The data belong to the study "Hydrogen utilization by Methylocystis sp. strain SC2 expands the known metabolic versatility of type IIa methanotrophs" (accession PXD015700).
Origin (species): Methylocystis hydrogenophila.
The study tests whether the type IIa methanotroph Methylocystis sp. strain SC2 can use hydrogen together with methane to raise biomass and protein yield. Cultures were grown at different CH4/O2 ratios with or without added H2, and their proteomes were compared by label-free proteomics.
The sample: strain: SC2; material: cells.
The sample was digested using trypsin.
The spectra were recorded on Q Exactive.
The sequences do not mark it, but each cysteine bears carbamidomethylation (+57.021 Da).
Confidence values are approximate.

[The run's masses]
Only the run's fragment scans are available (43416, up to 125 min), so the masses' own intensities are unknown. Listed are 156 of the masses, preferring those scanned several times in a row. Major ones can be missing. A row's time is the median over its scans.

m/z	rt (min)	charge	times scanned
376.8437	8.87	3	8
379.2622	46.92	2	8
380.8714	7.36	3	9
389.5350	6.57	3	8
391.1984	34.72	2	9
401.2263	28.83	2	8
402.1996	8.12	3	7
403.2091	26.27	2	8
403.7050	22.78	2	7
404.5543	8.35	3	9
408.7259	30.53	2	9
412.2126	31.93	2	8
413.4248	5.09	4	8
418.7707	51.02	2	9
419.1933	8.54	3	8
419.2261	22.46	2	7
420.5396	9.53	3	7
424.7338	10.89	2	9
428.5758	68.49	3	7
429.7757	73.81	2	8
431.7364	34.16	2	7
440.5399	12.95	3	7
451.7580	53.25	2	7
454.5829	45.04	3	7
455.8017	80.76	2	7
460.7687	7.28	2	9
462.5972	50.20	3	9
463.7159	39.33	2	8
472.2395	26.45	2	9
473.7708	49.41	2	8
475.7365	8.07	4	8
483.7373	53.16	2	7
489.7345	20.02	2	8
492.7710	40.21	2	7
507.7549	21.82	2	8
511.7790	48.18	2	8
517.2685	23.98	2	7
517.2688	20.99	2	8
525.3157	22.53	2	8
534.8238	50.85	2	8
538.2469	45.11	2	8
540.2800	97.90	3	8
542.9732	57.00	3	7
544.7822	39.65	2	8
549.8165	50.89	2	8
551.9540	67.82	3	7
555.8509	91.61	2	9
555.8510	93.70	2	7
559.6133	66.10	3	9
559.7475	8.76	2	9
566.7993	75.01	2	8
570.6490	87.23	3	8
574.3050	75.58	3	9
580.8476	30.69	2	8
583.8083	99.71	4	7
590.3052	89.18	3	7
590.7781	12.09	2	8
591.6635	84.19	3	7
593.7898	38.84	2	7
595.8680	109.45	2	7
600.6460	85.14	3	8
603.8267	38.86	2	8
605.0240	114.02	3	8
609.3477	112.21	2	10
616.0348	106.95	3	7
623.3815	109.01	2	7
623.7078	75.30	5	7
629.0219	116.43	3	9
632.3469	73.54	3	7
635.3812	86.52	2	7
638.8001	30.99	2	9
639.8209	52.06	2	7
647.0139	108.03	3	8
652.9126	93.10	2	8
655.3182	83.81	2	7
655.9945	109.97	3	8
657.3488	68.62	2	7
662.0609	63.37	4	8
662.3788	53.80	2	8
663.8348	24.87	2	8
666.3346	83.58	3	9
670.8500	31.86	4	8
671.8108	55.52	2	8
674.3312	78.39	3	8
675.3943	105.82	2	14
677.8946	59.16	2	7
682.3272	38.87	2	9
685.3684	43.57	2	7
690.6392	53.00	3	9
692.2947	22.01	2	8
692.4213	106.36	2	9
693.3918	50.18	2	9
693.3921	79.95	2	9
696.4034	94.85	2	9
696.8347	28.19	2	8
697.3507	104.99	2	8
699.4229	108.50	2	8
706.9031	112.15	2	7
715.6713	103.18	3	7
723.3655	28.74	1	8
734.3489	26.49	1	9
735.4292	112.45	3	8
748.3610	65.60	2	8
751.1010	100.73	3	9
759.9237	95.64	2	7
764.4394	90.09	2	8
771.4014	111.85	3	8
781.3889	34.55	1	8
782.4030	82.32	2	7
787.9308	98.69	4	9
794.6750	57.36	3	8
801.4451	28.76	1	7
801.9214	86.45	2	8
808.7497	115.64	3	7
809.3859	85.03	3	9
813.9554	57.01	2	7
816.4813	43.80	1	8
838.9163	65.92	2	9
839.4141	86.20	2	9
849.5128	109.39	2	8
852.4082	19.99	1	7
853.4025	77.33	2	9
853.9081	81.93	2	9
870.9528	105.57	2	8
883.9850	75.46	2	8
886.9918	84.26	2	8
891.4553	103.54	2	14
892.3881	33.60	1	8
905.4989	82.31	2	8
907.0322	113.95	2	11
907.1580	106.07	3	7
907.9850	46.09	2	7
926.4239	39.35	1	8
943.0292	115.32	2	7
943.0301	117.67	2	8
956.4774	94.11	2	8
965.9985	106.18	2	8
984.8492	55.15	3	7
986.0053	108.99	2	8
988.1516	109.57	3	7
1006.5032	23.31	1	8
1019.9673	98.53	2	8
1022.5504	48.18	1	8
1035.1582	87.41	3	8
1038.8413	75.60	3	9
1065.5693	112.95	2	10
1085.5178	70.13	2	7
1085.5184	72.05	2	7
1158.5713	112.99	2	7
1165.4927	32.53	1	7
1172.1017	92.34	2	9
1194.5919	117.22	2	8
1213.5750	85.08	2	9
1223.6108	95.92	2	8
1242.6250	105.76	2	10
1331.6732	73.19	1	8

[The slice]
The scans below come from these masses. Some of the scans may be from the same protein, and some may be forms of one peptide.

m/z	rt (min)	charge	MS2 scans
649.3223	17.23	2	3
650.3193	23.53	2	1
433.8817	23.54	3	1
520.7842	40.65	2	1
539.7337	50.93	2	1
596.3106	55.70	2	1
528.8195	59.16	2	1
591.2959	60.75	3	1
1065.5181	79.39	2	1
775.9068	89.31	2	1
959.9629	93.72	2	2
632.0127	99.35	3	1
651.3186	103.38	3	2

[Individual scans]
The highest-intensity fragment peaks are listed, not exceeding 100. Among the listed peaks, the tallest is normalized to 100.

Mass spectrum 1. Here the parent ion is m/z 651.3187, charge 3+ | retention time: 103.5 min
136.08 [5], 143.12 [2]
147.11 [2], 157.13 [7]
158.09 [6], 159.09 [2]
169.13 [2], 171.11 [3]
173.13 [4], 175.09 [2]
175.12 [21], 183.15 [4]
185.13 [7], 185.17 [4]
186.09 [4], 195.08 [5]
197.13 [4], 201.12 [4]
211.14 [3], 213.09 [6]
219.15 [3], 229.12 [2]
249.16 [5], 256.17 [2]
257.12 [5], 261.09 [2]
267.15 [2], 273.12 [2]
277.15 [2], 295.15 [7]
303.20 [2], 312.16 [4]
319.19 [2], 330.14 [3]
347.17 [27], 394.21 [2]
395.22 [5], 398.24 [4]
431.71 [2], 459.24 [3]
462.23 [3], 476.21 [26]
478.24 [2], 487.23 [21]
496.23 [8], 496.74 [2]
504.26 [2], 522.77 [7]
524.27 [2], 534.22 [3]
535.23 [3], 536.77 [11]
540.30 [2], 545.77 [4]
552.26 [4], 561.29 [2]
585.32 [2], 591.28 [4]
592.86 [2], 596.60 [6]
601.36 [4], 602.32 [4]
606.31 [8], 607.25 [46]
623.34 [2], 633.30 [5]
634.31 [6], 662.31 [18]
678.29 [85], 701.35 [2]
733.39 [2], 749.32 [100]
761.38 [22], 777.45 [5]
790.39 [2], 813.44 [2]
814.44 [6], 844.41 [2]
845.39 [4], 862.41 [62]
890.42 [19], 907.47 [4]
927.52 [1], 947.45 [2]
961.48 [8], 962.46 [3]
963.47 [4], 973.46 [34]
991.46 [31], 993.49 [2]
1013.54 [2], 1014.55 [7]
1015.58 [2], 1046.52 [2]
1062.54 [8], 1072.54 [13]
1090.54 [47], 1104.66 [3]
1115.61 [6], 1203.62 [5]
Rank 1: unassigned

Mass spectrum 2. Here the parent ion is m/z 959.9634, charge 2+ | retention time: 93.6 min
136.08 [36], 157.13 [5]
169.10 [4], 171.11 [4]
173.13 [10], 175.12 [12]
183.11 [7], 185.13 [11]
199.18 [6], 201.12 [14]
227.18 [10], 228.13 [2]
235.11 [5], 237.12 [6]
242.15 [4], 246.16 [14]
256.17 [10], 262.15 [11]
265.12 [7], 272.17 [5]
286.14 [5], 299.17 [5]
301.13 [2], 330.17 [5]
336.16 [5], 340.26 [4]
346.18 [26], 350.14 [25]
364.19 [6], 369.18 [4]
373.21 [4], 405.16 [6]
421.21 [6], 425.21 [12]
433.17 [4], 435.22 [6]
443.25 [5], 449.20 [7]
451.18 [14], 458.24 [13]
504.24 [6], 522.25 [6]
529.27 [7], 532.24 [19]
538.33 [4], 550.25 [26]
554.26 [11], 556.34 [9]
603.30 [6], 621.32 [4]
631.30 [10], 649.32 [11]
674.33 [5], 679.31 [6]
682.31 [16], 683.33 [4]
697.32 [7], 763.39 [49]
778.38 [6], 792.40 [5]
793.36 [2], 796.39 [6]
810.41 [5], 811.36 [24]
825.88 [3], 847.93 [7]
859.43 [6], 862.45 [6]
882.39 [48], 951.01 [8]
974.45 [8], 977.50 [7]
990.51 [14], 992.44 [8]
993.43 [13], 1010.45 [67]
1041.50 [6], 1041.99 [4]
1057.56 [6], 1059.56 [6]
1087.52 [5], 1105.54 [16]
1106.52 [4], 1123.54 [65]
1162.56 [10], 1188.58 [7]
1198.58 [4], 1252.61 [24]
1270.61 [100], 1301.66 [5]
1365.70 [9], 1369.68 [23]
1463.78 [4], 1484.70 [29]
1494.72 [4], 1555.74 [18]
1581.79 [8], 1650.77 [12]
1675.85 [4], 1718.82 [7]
Rank 1: VTYADVFLQAEQEYSR, confident, 99%
Source protein: Glycine--tRNA ligase alpha subunit (glyQ, A0ABX6EHE5, Methylocystis rosea)
Marked peaks: 136.08 (imm. Y) | 173.13 (a2) | 175.12 (y1) | 183.11 (b2-H2O) | 201.12 (b2) | 235.11 (int YA) | 237.12 (int TY-CO) | 242.15 (int LQ) | 262.15 (y2) | 265.12 (int TY) | 286.14 (int ADV) | 336.16 (int TYA) | 346.18 (b3-H2O) | 350.14 (int YAD) | 364.19 (b3) | 425.21 (y3) | 435.22 (b4) | 449.20 (int YADV) | 451.18 (int TYAD) | 522.25 (a5) | 532.24 (b5-H2O) | 550.25 (b5) | 554.26 (y4) | 621.32 (a6) | 631.30 (b6-H2O) | 649.32 (b6) | 682.31 (y5) | 778.38 (y13 2+) | 796.39 (b7) | 811.36 (y6) | 882.39 (y7) | 992.44 (y8-H2O) | 993.43 (y8-NH3) | 1010.45 (y8) | 1105.54 (y9-H2O) | 1123.54 (y9) | 1252.61 (y10-H2O) | 1270.61 (y10) | 1369.68 (y11) | 1484.70 (y12) | 1494.72 (b13) | 1555.74 (y13) | 1718.82 (y14)

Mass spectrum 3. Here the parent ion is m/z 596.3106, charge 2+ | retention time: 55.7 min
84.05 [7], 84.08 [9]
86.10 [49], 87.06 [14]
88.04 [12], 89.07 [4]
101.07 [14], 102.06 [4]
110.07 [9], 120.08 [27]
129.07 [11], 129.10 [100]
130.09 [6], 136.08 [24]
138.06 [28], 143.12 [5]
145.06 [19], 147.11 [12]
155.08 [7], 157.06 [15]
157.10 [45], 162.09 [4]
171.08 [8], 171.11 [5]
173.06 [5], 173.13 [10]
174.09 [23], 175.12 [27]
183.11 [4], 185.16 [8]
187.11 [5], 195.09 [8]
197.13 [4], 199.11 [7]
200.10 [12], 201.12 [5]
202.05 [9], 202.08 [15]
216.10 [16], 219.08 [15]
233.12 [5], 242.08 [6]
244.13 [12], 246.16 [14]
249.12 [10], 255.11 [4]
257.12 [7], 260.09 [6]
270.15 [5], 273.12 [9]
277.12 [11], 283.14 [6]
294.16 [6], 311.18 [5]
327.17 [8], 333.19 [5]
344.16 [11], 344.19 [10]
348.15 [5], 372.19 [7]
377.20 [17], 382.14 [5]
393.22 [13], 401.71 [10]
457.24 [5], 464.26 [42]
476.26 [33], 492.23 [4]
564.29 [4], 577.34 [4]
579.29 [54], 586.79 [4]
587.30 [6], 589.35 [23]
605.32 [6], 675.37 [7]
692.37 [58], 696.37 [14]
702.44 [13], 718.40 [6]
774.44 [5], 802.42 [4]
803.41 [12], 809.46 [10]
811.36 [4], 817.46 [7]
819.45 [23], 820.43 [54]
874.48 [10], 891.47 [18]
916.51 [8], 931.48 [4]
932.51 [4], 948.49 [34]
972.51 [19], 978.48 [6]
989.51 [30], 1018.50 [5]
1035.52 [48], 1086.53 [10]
Rank 1: GVSGAQLDAFAR, confident, 99%
Source protein: Aminopeptidase P family protein (EHO51_00695, A0A3G8M2Y8, Methylocystis rosea)
Marked peaks: 84.05 (imm. Q-NH3) | 86.10 (imm. L/I) | 88.04 (imm. D) | 101.07 (imm. Q) | 120.08 (imm. F) | 129.07 (int GA) | 129.10 (a2) | 145.06 (int SG) | 157.10 (b2) | 175.12 (y1) | 187.11 (int VS) | 200.10 (int AQ) | 216.10 (int SGA) | 244.13 (b3) | 246.16 (y2) | 257.12 (int GAQ) | 283.14 (b4-H2O) | 344.16 (int SGAQ) | 344.19 (a5) | 372.19 (b5) | 393.22 (y3) | 401.71 (y7-H2O 2+) | 464.26 (y4) | 579.29 (y5) | 692.37 (y6) | 802.42 (y7-H2O) | 803.41 (y7-NH3) | 820.43 (y7) | 891.47 (y8) | 948.49 (y9) | 1018.50 (y10-NH3) | 1035.52 (y10)
Probably co-isolated: NSDGDLIVMAR (2+, m/z 595.79): 202.08 (b2) | 377.20 (y3) | 476.26 (y4) | 589.35 (y5) | 702.44 (y6) | 817.46 (y7) | 874.48 (y8) | 989.51 (y9)

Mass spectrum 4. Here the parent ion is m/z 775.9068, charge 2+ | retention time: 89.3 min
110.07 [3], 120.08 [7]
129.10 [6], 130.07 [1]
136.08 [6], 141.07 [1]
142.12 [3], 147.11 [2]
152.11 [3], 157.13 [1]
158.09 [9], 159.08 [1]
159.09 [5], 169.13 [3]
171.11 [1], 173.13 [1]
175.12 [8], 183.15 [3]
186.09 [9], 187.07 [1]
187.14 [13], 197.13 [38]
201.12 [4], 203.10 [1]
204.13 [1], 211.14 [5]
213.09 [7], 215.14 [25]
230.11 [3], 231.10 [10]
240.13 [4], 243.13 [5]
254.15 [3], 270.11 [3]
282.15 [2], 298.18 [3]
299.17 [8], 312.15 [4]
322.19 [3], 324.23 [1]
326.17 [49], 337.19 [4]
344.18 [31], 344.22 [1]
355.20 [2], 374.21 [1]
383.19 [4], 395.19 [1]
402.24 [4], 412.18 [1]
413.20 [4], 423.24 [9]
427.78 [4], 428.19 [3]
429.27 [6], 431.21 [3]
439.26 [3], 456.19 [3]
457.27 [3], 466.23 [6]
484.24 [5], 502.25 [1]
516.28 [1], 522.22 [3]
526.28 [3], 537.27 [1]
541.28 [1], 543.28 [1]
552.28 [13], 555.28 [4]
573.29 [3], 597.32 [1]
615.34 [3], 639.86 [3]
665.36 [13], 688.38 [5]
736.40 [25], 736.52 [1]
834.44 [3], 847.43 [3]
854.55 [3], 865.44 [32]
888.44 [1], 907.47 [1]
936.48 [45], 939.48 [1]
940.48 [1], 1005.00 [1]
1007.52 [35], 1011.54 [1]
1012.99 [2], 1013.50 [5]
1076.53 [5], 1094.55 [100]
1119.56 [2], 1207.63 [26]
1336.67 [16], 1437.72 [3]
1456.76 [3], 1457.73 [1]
Rank 1: LTEISAAEALETFR, confident, 99%
Source protein: Aminopeptidase P family protein (EHO51_00695, A0A3G8M2Y8, Methylocystis rosea)
Marked peaks: 120.08 (imm. F) | 141.07 (int SA-H2O) | 158.09 (y1-NH3) | 159.08 (int SA) | 173.13 (int IS-CO) | 175.12 (y1) | 187.14 (a2) | 197.13 (b2-H2O) | 201.12 (int IS) | 203.10 (int TE-CO) | 213.09 (int TE-H2O) | 215.14 (b2) | 230.11 (int SAA) | 231.10 (int TE) | 243.13 (int EI) | 322.19 (y2) | 326.17 (b3-H2O) | 344.18 (b3) | 423.24 (y3) | 429.27 (a4) | 431.21 (int TEIS) | 439.26 (b4-H2O) | 457.27 (b4) | 526.28 (b5-H2O) | 552.28 (y4) | 597.32 (b6-H2O) | 615.34 (b6) | 665.36 (y5) | 736.40 (y6) | 847.43 (y7-H2O) | 865.44 (y7) | 936.48 (y8) | 1007.52 (y9) | 1076.53 (y10-H2O) | 1094.55 (y10) | 1207.63 (y11) | 1336.67 (y12) | 1437.72 (y13)

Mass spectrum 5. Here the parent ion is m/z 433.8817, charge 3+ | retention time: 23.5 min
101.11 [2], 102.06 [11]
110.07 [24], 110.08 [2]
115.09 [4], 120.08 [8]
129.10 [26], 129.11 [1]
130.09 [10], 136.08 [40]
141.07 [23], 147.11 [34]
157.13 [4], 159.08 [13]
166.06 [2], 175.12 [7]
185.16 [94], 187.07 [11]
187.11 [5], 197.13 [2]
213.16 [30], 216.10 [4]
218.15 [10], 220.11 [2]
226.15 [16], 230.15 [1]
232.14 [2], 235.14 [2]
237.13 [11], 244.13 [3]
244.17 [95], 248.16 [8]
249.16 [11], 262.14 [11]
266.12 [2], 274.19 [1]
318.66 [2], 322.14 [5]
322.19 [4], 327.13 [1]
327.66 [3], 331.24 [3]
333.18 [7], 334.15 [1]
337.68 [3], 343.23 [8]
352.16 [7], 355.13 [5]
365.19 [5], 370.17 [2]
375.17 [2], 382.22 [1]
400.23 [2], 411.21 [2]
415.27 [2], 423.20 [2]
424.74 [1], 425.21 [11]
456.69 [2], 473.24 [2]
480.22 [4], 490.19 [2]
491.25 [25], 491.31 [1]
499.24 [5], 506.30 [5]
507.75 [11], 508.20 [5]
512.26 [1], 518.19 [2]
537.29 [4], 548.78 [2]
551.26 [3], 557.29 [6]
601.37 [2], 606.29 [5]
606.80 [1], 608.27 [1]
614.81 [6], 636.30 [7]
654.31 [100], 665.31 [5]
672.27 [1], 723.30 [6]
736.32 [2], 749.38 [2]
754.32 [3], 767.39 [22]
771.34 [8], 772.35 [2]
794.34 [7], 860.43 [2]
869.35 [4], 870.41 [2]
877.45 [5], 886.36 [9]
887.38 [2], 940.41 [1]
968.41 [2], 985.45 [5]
Rank 1: ADVHQNEYVPK, confident, 99%
Source protein: Aminopeptidase P family protein (EHO51_00695, A0A3G8M2Y8, Methylocystis rosea)
Marked peaks: 101.11 (imm. K) | 102.06 (imm. E) | 110.07 (imm. H) | 129.10 (y1-H2O) | 130.09 (y1-NH3) | 136.08 (imm. Y) | 147.11 (y1) | 159.08 (a2) | 187.07 (b2) | 226.15 (y2-H2O) | 244.17 (y2) | 343.23 (y3) | 352.16 (int DVH) | 365.19 (int VHQ) | 423.20 (b4) | 480.22 (int DVHQ) | 499.24 (y8-NH3 2+) | 506.30 (y4) | 507.75 (y8 2+) | 548.78 (y9-NH3 2+) | 551.26 (b5) | 557.29 (y9 2+) | 606.29 (y10-NH3 2+) | 614.81 (y10 2+) | 665.31 (b6) | 749.38 (y6) | 794.34 (b7) | 860.43 (y7-NH3) | 877.45 (y7)
Probably co-isolated: VLYGTADK (2+, m/z 433.73): 213.16 (b2) | 262.14 (y2) | 333.18 (y3) | 491.25 (y5) | 654.31 (y6) | 767.39 (y7)

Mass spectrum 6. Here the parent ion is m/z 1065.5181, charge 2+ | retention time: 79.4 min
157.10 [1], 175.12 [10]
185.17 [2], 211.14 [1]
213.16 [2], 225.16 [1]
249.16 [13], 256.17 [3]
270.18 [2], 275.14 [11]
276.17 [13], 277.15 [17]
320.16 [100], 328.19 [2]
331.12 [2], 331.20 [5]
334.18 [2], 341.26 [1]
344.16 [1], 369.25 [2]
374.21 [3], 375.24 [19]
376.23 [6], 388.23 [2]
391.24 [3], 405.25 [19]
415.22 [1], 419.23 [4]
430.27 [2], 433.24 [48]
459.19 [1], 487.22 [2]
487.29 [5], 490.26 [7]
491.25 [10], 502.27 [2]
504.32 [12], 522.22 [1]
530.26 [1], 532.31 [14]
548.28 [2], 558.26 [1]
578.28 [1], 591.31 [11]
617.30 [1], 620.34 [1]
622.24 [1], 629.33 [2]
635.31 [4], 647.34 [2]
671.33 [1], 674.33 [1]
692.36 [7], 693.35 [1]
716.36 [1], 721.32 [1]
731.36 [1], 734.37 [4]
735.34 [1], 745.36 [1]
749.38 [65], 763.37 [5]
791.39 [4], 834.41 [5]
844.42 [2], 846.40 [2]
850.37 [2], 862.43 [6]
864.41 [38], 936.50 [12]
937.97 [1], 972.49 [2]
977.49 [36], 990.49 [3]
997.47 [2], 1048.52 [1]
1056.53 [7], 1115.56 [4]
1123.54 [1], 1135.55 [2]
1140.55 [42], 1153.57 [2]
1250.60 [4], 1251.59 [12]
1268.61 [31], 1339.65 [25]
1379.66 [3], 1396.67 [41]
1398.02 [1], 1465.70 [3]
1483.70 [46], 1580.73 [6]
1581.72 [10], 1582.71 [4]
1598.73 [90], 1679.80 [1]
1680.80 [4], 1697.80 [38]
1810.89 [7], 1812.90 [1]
Rank 1: GVYLVDSGAQYLDGTTDVTR, confident, 99%
Source protein: Aminopeptidase P family protein (EHO51_00695, A0A3G8M2Y8, Methylocystis rosea)
Marked peaks: 157.10 (b2) | 175.12 (y1) | 185.17 (int LV-CO) | 213.16 (int LV) | 249.16 (int YL-CO) | 276.17 (y2) | 277.15 (int YL) | 320.16 (b3) | 328.19 (int LVD) | 331.12 (int DSGA) | 344.16 (int SGAQ) | 375.24 (y3) | 376.23 (int VYL) | 405.25 (a4) | 433.24 (b4) | 490.26 (y4) | 491.25 (int YLVD) | 504.32 (a5) | 532.31 (b5) | 591.31 (y5) | 629.33 (b6-H2O) | 647.34 (b6) | 692.36 (y6) | 716.36 (b7-H2O) | 731.36 (y7-H2O) | 734.37 (b7) | 749.38 (y7) | 844.42 (b9-H2O) | 846.40 (y8-H2O) | 862.43 (b9) | 864.41 (y8) | 977.49 (y9) | 990.49 (b10) | 1140.55 (y10) | 1250.60 (y11-H2O) | 1251.59 (y11-NH3) | 1268.61 (y11) | 1339.65 (y12) | 1396.67 (y13) | 1465.70 (y14-H2O) | 1483.70 (y14) | 1580.73 (y15-H2O) | 1581.72 (y15-H2O iso1) | 1598.73 (y15) | 1697.80 (y16) | 1810.89 (y17)

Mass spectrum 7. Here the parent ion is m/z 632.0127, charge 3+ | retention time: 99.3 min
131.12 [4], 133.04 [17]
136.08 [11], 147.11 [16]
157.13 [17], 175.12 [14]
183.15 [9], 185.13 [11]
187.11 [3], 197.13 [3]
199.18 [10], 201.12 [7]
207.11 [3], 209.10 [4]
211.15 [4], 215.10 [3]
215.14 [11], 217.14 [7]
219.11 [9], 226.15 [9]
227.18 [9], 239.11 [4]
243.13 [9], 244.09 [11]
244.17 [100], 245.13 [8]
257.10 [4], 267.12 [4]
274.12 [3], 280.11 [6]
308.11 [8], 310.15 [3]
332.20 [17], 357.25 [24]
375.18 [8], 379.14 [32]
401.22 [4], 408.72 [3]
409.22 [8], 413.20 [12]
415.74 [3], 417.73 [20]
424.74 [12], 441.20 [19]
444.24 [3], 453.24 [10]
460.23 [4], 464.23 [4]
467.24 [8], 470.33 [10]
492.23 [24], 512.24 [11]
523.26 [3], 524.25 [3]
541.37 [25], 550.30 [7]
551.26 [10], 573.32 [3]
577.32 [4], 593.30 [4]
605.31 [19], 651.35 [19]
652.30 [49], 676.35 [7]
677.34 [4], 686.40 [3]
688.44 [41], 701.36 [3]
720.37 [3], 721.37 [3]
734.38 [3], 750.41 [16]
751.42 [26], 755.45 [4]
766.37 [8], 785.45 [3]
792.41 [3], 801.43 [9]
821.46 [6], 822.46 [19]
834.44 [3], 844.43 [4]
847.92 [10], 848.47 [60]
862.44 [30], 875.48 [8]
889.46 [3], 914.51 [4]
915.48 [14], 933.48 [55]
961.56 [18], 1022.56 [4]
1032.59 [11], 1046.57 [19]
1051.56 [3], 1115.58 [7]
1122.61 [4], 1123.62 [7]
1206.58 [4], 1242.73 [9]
Rank 1: GADVAHTPIALCFALLPK, confident, 99%
Source protein: a variant or close relative of Aminopeptidase P family protein (EHO51_00695, A0A3G8M2Y8, Methylocystis rosea)
Marked peaks: 133.04 (imm. C(cam)) | 147.11 (y1) | 157.13 (int IA-CO) | 183.15 (int PI-CO) | 185.13 (int IA) | 187.11 (int DV-CO) | 199.18 (int LL-CO) | 209.10 (int AH) | 211.15 (int PI) | 215.10 (int DV) | 219.11 (int FA) | 226.15 (y2-H2O) | 227.18 (int LL) | 239.11 (int HT) | 244.09 (b3) | 244.17 (y2) | 274.12 (int LC) | 280.11 (int CF-CO) | 308.11 (int CF) | 310.15 (int AHT) | 332.20 (int FAL) | 357.25 (y3) | 375.18 (b8 2+) | 379.14 (int CFA) | 409.22 (int VAHT) | 424.74 (y7 2+) | 467.24 (b10 2+) | 470.33 (y4) | 492.23 (int ALCF) | 523.26 (a6) | 541.37 (y5) | 551.26 (b6) | 652.30 (b7) | 677.34 (b13 2+) | 688.44 (y6) | 844.43 (b9-H2O) | 848.47 (y7) | 862.44 (b9) | 915.48 (b10-H2O) | 933.48 (b10) | 961.56 (y8) | 1032.59 (y9) | 1046.57 (b11) | 1206.58 (b12) | 1242.73 (y11)

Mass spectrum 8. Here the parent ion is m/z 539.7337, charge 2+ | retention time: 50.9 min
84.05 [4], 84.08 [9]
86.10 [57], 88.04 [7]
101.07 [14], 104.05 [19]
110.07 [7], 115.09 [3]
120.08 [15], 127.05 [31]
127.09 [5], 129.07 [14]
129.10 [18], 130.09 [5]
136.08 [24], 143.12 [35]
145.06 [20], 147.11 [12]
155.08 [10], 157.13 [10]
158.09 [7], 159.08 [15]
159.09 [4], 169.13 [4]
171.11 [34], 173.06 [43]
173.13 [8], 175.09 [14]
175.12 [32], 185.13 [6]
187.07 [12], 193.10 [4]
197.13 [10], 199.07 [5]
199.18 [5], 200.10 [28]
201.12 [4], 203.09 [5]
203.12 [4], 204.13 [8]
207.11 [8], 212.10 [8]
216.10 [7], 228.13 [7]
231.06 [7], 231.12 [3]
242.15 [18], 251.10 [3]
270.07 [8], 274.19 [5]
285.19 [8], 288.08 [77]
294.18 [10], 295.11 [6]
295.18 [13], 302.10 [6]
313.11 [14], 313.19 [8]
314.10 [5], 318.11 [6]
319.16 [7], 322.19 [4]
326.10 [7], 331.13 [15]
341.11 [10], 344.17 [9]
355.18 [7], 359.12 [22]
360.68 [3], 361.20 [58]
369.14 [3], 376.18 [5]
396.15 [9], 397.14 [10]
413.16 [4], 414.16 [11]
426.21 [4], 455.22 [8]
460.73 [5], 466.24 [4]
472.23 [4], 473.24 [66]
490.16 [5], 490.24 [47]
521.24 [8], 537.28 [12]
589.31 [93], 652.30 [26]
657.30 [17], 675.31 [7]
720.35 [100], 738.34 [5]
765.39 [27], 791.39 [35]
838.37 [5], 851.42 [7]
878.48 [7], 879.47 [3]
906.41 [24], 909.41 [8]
Rank 1: GDDAMVEWR, confident, 99%
Source protein: C-type lysozyme inhibitor domain-containing protein (EHO51_04265, A0A3G8M212, Methylocystis rosea)
Marked peaks: 84.05 (imm. E-H2O) | 88.04 (imm. D) | 104.05 (imm. M) | 145.06 (a2) | 158.09 (y1-NH3) | 159.08 (int DA-CO) | 159.09 (imm. W) | 173.06 (b2) | 175.12 (y1) | 187.07 (int DA) | 203.09 (int AM) | 203.12 (int MV-CO) | 231.06 (int DD) | 231.12 (int MV) | 270.07 (b3-H2O) | 288.08 (b3) | 302.10 (int DDA) | 318.11 (int DAM) | 331.13 (a4) | 341.11 (b4-H2O) | 344.17 (y2-NH3) | 359.12 (b4) | 360.68 (y5 2+) | 361.20 (y2) | 472.23 (y3-H2O) | 490.16 (b5) | 490.24 (y3) | 589.31 (y4) | 720.35 (y5) | 791.39 (y6) | 906.41 (y7)

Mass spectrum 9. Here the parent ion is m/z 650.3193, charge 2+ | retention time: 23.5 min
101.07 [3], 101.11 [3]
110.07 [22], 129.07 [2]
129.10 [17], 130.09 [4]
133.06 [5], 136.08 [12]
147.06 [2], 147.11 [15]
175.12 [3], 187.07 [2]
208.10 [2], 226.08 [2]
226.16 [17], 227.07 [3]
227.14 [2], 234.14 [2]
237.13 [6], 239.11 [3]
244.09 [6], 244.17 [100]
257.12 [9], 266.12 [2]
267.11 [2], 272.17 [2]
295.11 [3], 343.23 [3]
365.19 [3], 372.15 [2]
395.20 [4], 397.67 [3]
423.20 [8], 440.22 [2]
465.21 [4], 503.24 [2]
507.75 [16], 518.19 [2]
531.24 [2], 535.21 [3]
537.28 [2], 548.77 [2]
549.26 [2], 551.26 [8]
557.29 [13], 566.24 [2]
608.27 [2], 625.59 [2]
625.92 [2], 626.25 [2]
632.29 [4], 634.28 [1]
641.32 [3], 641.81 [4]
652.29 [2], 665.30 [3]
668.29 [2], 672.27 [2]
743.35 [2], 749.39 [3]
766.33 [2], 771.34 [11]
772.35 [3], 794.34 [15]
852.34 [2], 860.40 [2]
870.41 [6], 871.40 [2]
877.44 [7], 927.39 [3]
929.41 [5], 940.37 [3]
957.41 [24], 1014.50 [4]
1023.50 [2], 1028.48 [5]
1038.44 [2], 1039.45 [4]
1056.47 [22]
The same neutral mass as scan 5, in a different charge state and at about the same time. Shared peaks include that scan's b7, y1, y2, y3, y6, y7, y8 2+ and y9 2+.
Rank 1: ADVHQNEYVPK, confident, 99%
Source protein: Aminopeptidase P family protein (EHO51_00695, A0A3G8M2Y8, Methylocystis rosea)
Marked peaks: 101.07 (imm. Q) | 101.11 (imm. K) | 110.07 (imm. H) | 129.10 (y1-H2O) | 130.09 (y1-NH3) | 136.08 (imm. Y) | 147.11 (y1) | 187.07 (b2) | 226.08 (int NE-H2O) | 226.16 (y2-H2O) | 227.14 (y2-NH3) | 237.13 (int VH) | 244.09 (int NE) | 244.17 (y2) | 266.12 (int HQ) | 343.23 (y3) | 365.19 (int VHQ) | 372.15 (int QNE) | 395.20 (a4) | 397.67 (b7 2+) | 423.20 (b4) | 507.75 (y8 2+) | 535.21 (int QNEY) | 548.77 (y9-NH3 2+) | 551.26 (b5) | 557.29 (y9 2+) | 665.30 (b6) | 749.39 (y6) | 794.34 (b7) | 877.44 (y7) | 929.41 (a8) | 957.41 (b8) | 1014.50 (y8) | 1028.48 (a9) | 1039.45 (b9-NH3) | 1056.47 (b9)

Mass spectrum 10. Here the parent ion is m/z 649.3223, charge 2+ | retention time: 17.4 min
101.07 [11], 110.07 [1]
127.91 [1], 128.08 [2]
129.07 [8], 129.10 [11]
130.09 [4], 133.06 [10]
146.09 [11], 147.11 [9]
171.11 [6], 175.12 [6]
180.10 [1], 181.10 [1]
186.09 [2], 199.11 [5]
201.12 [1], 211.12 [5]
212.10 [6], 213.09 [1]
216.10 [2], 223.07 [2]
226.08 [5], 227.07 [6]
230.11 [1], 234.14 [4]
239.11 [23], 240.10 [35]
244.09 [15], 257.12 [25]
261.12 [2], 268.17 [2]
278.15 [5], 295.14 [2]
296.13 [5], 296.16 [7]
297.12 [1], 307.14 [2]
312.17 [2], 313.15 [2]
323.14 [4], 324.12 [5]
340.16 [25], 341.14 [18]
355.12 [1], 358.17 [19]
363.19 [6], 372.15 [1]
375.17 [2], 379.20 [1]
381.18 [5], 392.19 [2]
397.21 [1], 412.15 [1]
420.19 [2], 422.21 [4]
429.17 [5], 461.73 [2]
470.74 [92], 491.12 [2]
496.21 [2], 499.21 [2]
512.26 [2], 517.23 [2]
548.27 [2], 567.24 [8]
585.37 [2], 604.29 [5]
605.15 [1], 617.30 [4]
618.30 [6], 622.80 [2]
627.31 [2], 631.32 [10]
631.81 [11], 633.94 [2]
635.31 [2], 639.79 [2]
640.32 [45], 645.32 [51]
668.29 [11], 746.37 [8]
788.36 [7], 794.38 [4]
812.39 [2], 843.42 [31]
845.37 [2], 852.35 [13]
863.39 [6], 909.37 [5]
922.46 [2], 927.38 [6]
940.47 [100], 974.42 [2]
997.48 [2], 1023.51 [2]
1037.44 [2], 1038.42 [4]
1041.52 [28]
Rank 1: no peptide assigned

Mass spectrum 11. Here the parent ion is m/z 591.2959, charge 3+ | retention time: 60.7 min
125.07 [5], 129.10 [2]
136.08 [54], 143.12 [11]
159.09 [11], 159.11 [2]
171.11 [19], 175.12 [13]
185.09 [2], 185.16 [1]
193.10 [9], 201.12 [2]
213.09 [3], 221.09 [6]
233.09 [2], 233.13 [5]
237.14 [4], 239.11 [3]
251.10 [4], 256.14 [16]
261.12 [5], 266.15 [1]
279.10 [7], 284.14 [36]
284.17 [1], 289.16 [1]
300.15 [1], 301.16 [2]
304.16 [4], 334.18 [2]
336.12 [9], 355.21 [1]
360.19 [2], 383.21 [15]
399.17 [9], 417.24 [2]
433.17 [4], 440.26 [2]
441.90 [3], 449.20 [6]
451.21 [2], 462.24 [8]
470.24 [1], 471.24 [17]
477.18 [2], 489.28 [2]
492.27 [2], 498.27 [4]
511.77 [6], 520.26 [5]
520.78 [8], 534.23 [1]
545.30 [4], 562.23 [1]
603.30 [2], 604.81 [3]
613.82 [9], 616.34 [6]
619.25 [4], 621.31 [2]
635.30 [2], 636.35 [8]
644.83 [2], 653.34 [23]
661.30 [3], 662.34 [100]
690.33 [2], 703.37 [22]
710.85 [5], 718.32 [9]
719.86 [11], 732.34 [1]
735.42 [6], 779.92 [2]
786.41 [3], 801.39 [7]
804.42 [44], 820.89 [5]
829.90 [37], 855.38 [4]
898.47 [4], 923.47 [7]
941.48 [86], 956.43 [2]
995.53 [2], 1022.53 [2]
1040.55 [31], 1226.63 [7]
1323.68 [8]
Rank 1: IGYDPWVHTSAQIER, confident, 99%
Source protein: Aminopeptidase P family protein (EHO51_00695, A0A3G8M2Y8, Methylocystis rosea)
Marked peaks: 136.08 (imm. Y) | 143.12 (a2) | 159.09 (imm. W) | 171.11 (b2) | 175.12 (y1) | 185.09 (int DP-CO) | 193.10 (int GY-CO) | 213.09 (int DP) | 221.09 (int GY) | 237.14 (int VH) | 239.11 (int HT) | 251.10 (int YD-CO) | 256.14 (int PW-CO) | 279.10 (int YD) | 284.14 (int PW) | 304.16 (y2) | 334.18 (b3) | 336.12 (int GYD) | 383.21 (int PWV) | 399.17 (int DPW) | 417.24 (y3) | 433.17 (int GYDP) | 449.20 (b4) | 462.24 (y8-H2O 2+) | 471.24 (y8 2+) | 511.77 (y9-H2O 2+) | 520.26 (int PWVH) | 520.78 (y9 2+) | 545.30 (y4) | 562.23 (int YDPW) | 604.81 (y10-H2O 2+) | 613.82 (y10 2+) | 616.34 (y5) | 621.31 (int PWVHT) | 653.34 (y11-H2O 2+) | 662.34 (y11 2+) | 703.37 (y6) | 710.85 (y12-H2O 2+) | 719.86 (y12 2+) | 786.41 (y7-H2O) | 801.39 (y13 2+) | 804.42 (y7) | 820.89 (y14-H2O 2+) | 829.90 (y14 2+) | 923.47 (y8-H2O) | 941.48 (y8) | 1022.53 (y9-H2O) | 1040.55 (y9) | 1226.63 (y10) | 1323.68 (y11)

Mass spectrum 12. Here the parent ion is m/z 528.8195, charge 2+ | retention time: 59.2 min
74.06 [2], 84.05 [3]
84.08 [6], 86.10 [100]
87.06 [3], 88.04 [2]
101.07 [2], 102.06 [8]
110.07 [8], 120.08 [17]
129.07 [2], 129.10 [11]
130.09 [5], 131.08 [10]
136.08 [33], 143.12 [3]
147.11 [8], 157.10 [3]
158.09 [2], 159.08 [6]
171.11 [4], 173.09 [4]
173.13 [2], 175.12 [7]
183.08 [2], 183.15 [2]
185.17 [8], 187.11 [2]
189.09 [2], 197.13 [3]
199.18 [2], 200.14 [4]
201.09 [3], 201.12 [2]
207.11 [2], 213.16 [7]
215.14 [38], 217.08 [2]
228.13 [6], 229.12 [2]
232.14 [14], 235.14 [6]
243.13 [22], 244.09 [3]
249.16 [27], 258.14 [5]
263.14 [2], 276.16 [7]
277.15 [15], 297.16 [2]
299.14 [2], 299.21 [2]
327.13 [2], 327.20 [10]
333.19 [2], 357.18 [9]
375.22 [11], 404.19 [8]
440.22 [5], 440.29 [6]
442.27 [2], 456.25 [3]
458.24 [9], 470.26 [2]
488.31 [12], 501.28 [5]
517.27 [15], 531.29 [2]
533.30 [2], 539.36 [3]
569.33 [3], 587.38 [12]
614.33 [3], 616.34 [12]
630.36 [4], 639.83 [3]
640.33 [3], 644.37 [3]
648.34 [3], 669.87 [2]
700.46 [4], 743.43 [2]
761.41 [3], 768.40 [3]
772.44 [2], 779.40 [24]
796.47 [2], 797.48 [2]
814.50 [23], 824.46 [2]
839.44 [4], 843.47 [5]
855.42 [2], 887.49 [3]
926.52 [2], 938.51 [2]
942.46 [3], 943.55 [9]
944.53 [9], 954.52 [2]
Rank 1: LENLVIVEK, confident, 99%
Source protein: Aminopeptidase P family protein (EHO51_00695, A0A3G8M2Y8, Methylocystis rosea)
Marked peaks: 84.05 (imm. E-H2O) | 84.08 (imm. K-NH3) | 86.10 (imm. L/I) | 87.06 (imm. N) | 102.06 (imm. E) | 129.10 (y1-H2O) | 130.09 (y1-NH3) | 147.11 (y1) | 215.14 (a2) | 243.13 (b2) | 258.14 (y2-H2O) | 276.16 (y2) | 327.20 (int NLV) | 357.18 (b3) | 375.22 (y3) | 440.29 (int NLVI) | 442.27 (a4) | 456.25 (int ENLV) | 470.26 (b4) | 488.31 (y4) | 569.33 (b5) | 587.38 (y5) | 700.46 (y6) | 797.48 (y7-NH3) | 814.50 (y7) | 926.52 (y8-NH3) | 943.55 (y8)

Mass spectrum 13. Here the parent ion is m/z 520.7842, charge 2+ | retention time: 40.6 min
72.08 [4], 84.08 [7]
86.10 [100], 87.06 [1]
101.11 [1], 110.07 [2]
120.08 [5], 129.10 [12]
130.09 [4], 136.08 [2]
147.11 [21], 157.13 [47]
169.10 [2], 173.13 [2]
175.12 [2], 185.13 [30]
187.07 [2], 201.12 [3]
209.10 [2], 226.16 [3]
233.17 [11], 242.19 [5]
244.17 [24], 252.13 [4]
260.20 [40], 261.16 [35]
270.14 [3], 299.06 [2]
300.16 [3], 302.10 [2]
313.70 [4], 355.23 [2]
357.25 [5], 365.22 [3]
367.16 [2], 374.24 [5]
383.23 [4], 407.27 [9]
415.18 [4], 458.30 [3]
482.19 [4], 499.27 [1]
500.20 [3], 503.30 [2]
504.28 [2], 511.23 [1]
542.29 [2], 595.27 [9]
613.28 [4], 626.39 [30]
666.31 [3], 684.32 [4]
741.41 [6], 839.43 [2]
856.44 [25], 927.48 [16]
Rank 1: LADDPATLPK, confident, 99%
Source protein: Aminopeptidase P family protein (EHO51_00695, A0A3G8M2Y8, Methylocystis rosea)
Marked peaks: 84.08 (imm. K-NH3) | 86.10 (imm. L/I) | 101.11 (imm. K) | 129.10 (y1-H2O) | 130.09 (y1-NH3) | 147.11 (y1) | 157.13 (a2) | 169.10 (int PA) | 185.13 (b2) | 187.07 (int AD) | 226.16 (y2-H2O) | 244.17 (y2) | 252.13 (int PAT-H2O) | 270.14 (int PAT) | 300.16 (b3) | 302.10 (int ADD) | 313.70 (y6 2+) | 357.25 (y3) | 383.23 (int PATL) | 415.18 (b4) | 458.30 (y4) | 626.39 (y6) | 666.31 (b7-H2O) | 684.32 (b7) | 741.41 (y7) | 856.44 (y8) | 927.48 (y9)

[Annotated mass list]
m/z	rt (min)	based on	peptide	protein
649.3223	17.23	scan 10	unknown	-
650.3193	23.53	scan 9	ADVHQNEYVPK	Aminopeptidase P family protein (A0A3G8M2Y8)
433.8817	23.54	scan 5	ADVHQNEYVPK	Aminopeptidase P family protein (A0A3G8M2Y8)
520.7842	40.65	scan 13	LADDPATLPK	Aminopeptidase P family protein (A0A3G8M2Y8)
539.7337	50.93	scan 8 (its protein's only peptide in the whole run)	GDDAMVEWR	C-type lysozyme inhibitor domain-containing protein (A0A3G8M212) (rests on one peptide)
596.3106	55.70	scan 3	GVSGAQLDAFAR	Aminopeptidase P family protein (A0A3G8M2Y8)
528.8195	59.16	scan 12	LENLVIVEK	Aminopeptidase P family protein (A0A3G8M2Y8)
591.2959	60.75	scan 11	IGYDPWVHTSAQIER	Aminopeptidase P family protein (A0A3G8M2Y8)
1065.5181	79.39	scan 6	GVYLVDSGAQYLDGTTDVTR	Aminopeptidase P family protein (A0A3G8M2Y8)
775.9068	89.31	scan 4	LTEISAAEALETFR	Aminopeptidase P family protein (A0A3G8M2Y8)
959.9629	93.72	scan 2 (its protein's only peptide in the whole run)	VTYADVFLQAEQEYSR	glyQ (rests on one peptide)
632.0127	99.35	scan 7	GADVAHTPIALCFALLPK	a variant or close relative of Aminopeptidase P family protein (A0A3G8M2Y8)
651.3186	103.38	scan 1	unknown	-

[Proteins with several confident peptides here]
- Scans 3, 4, 5, 6, 7, 9, 11, 12 and 13: 8 peptides of Aminopeptidase P family protein (EHO51_00695, A0A3G8M2Y8, Methylocystis rosea) or of its close relatives.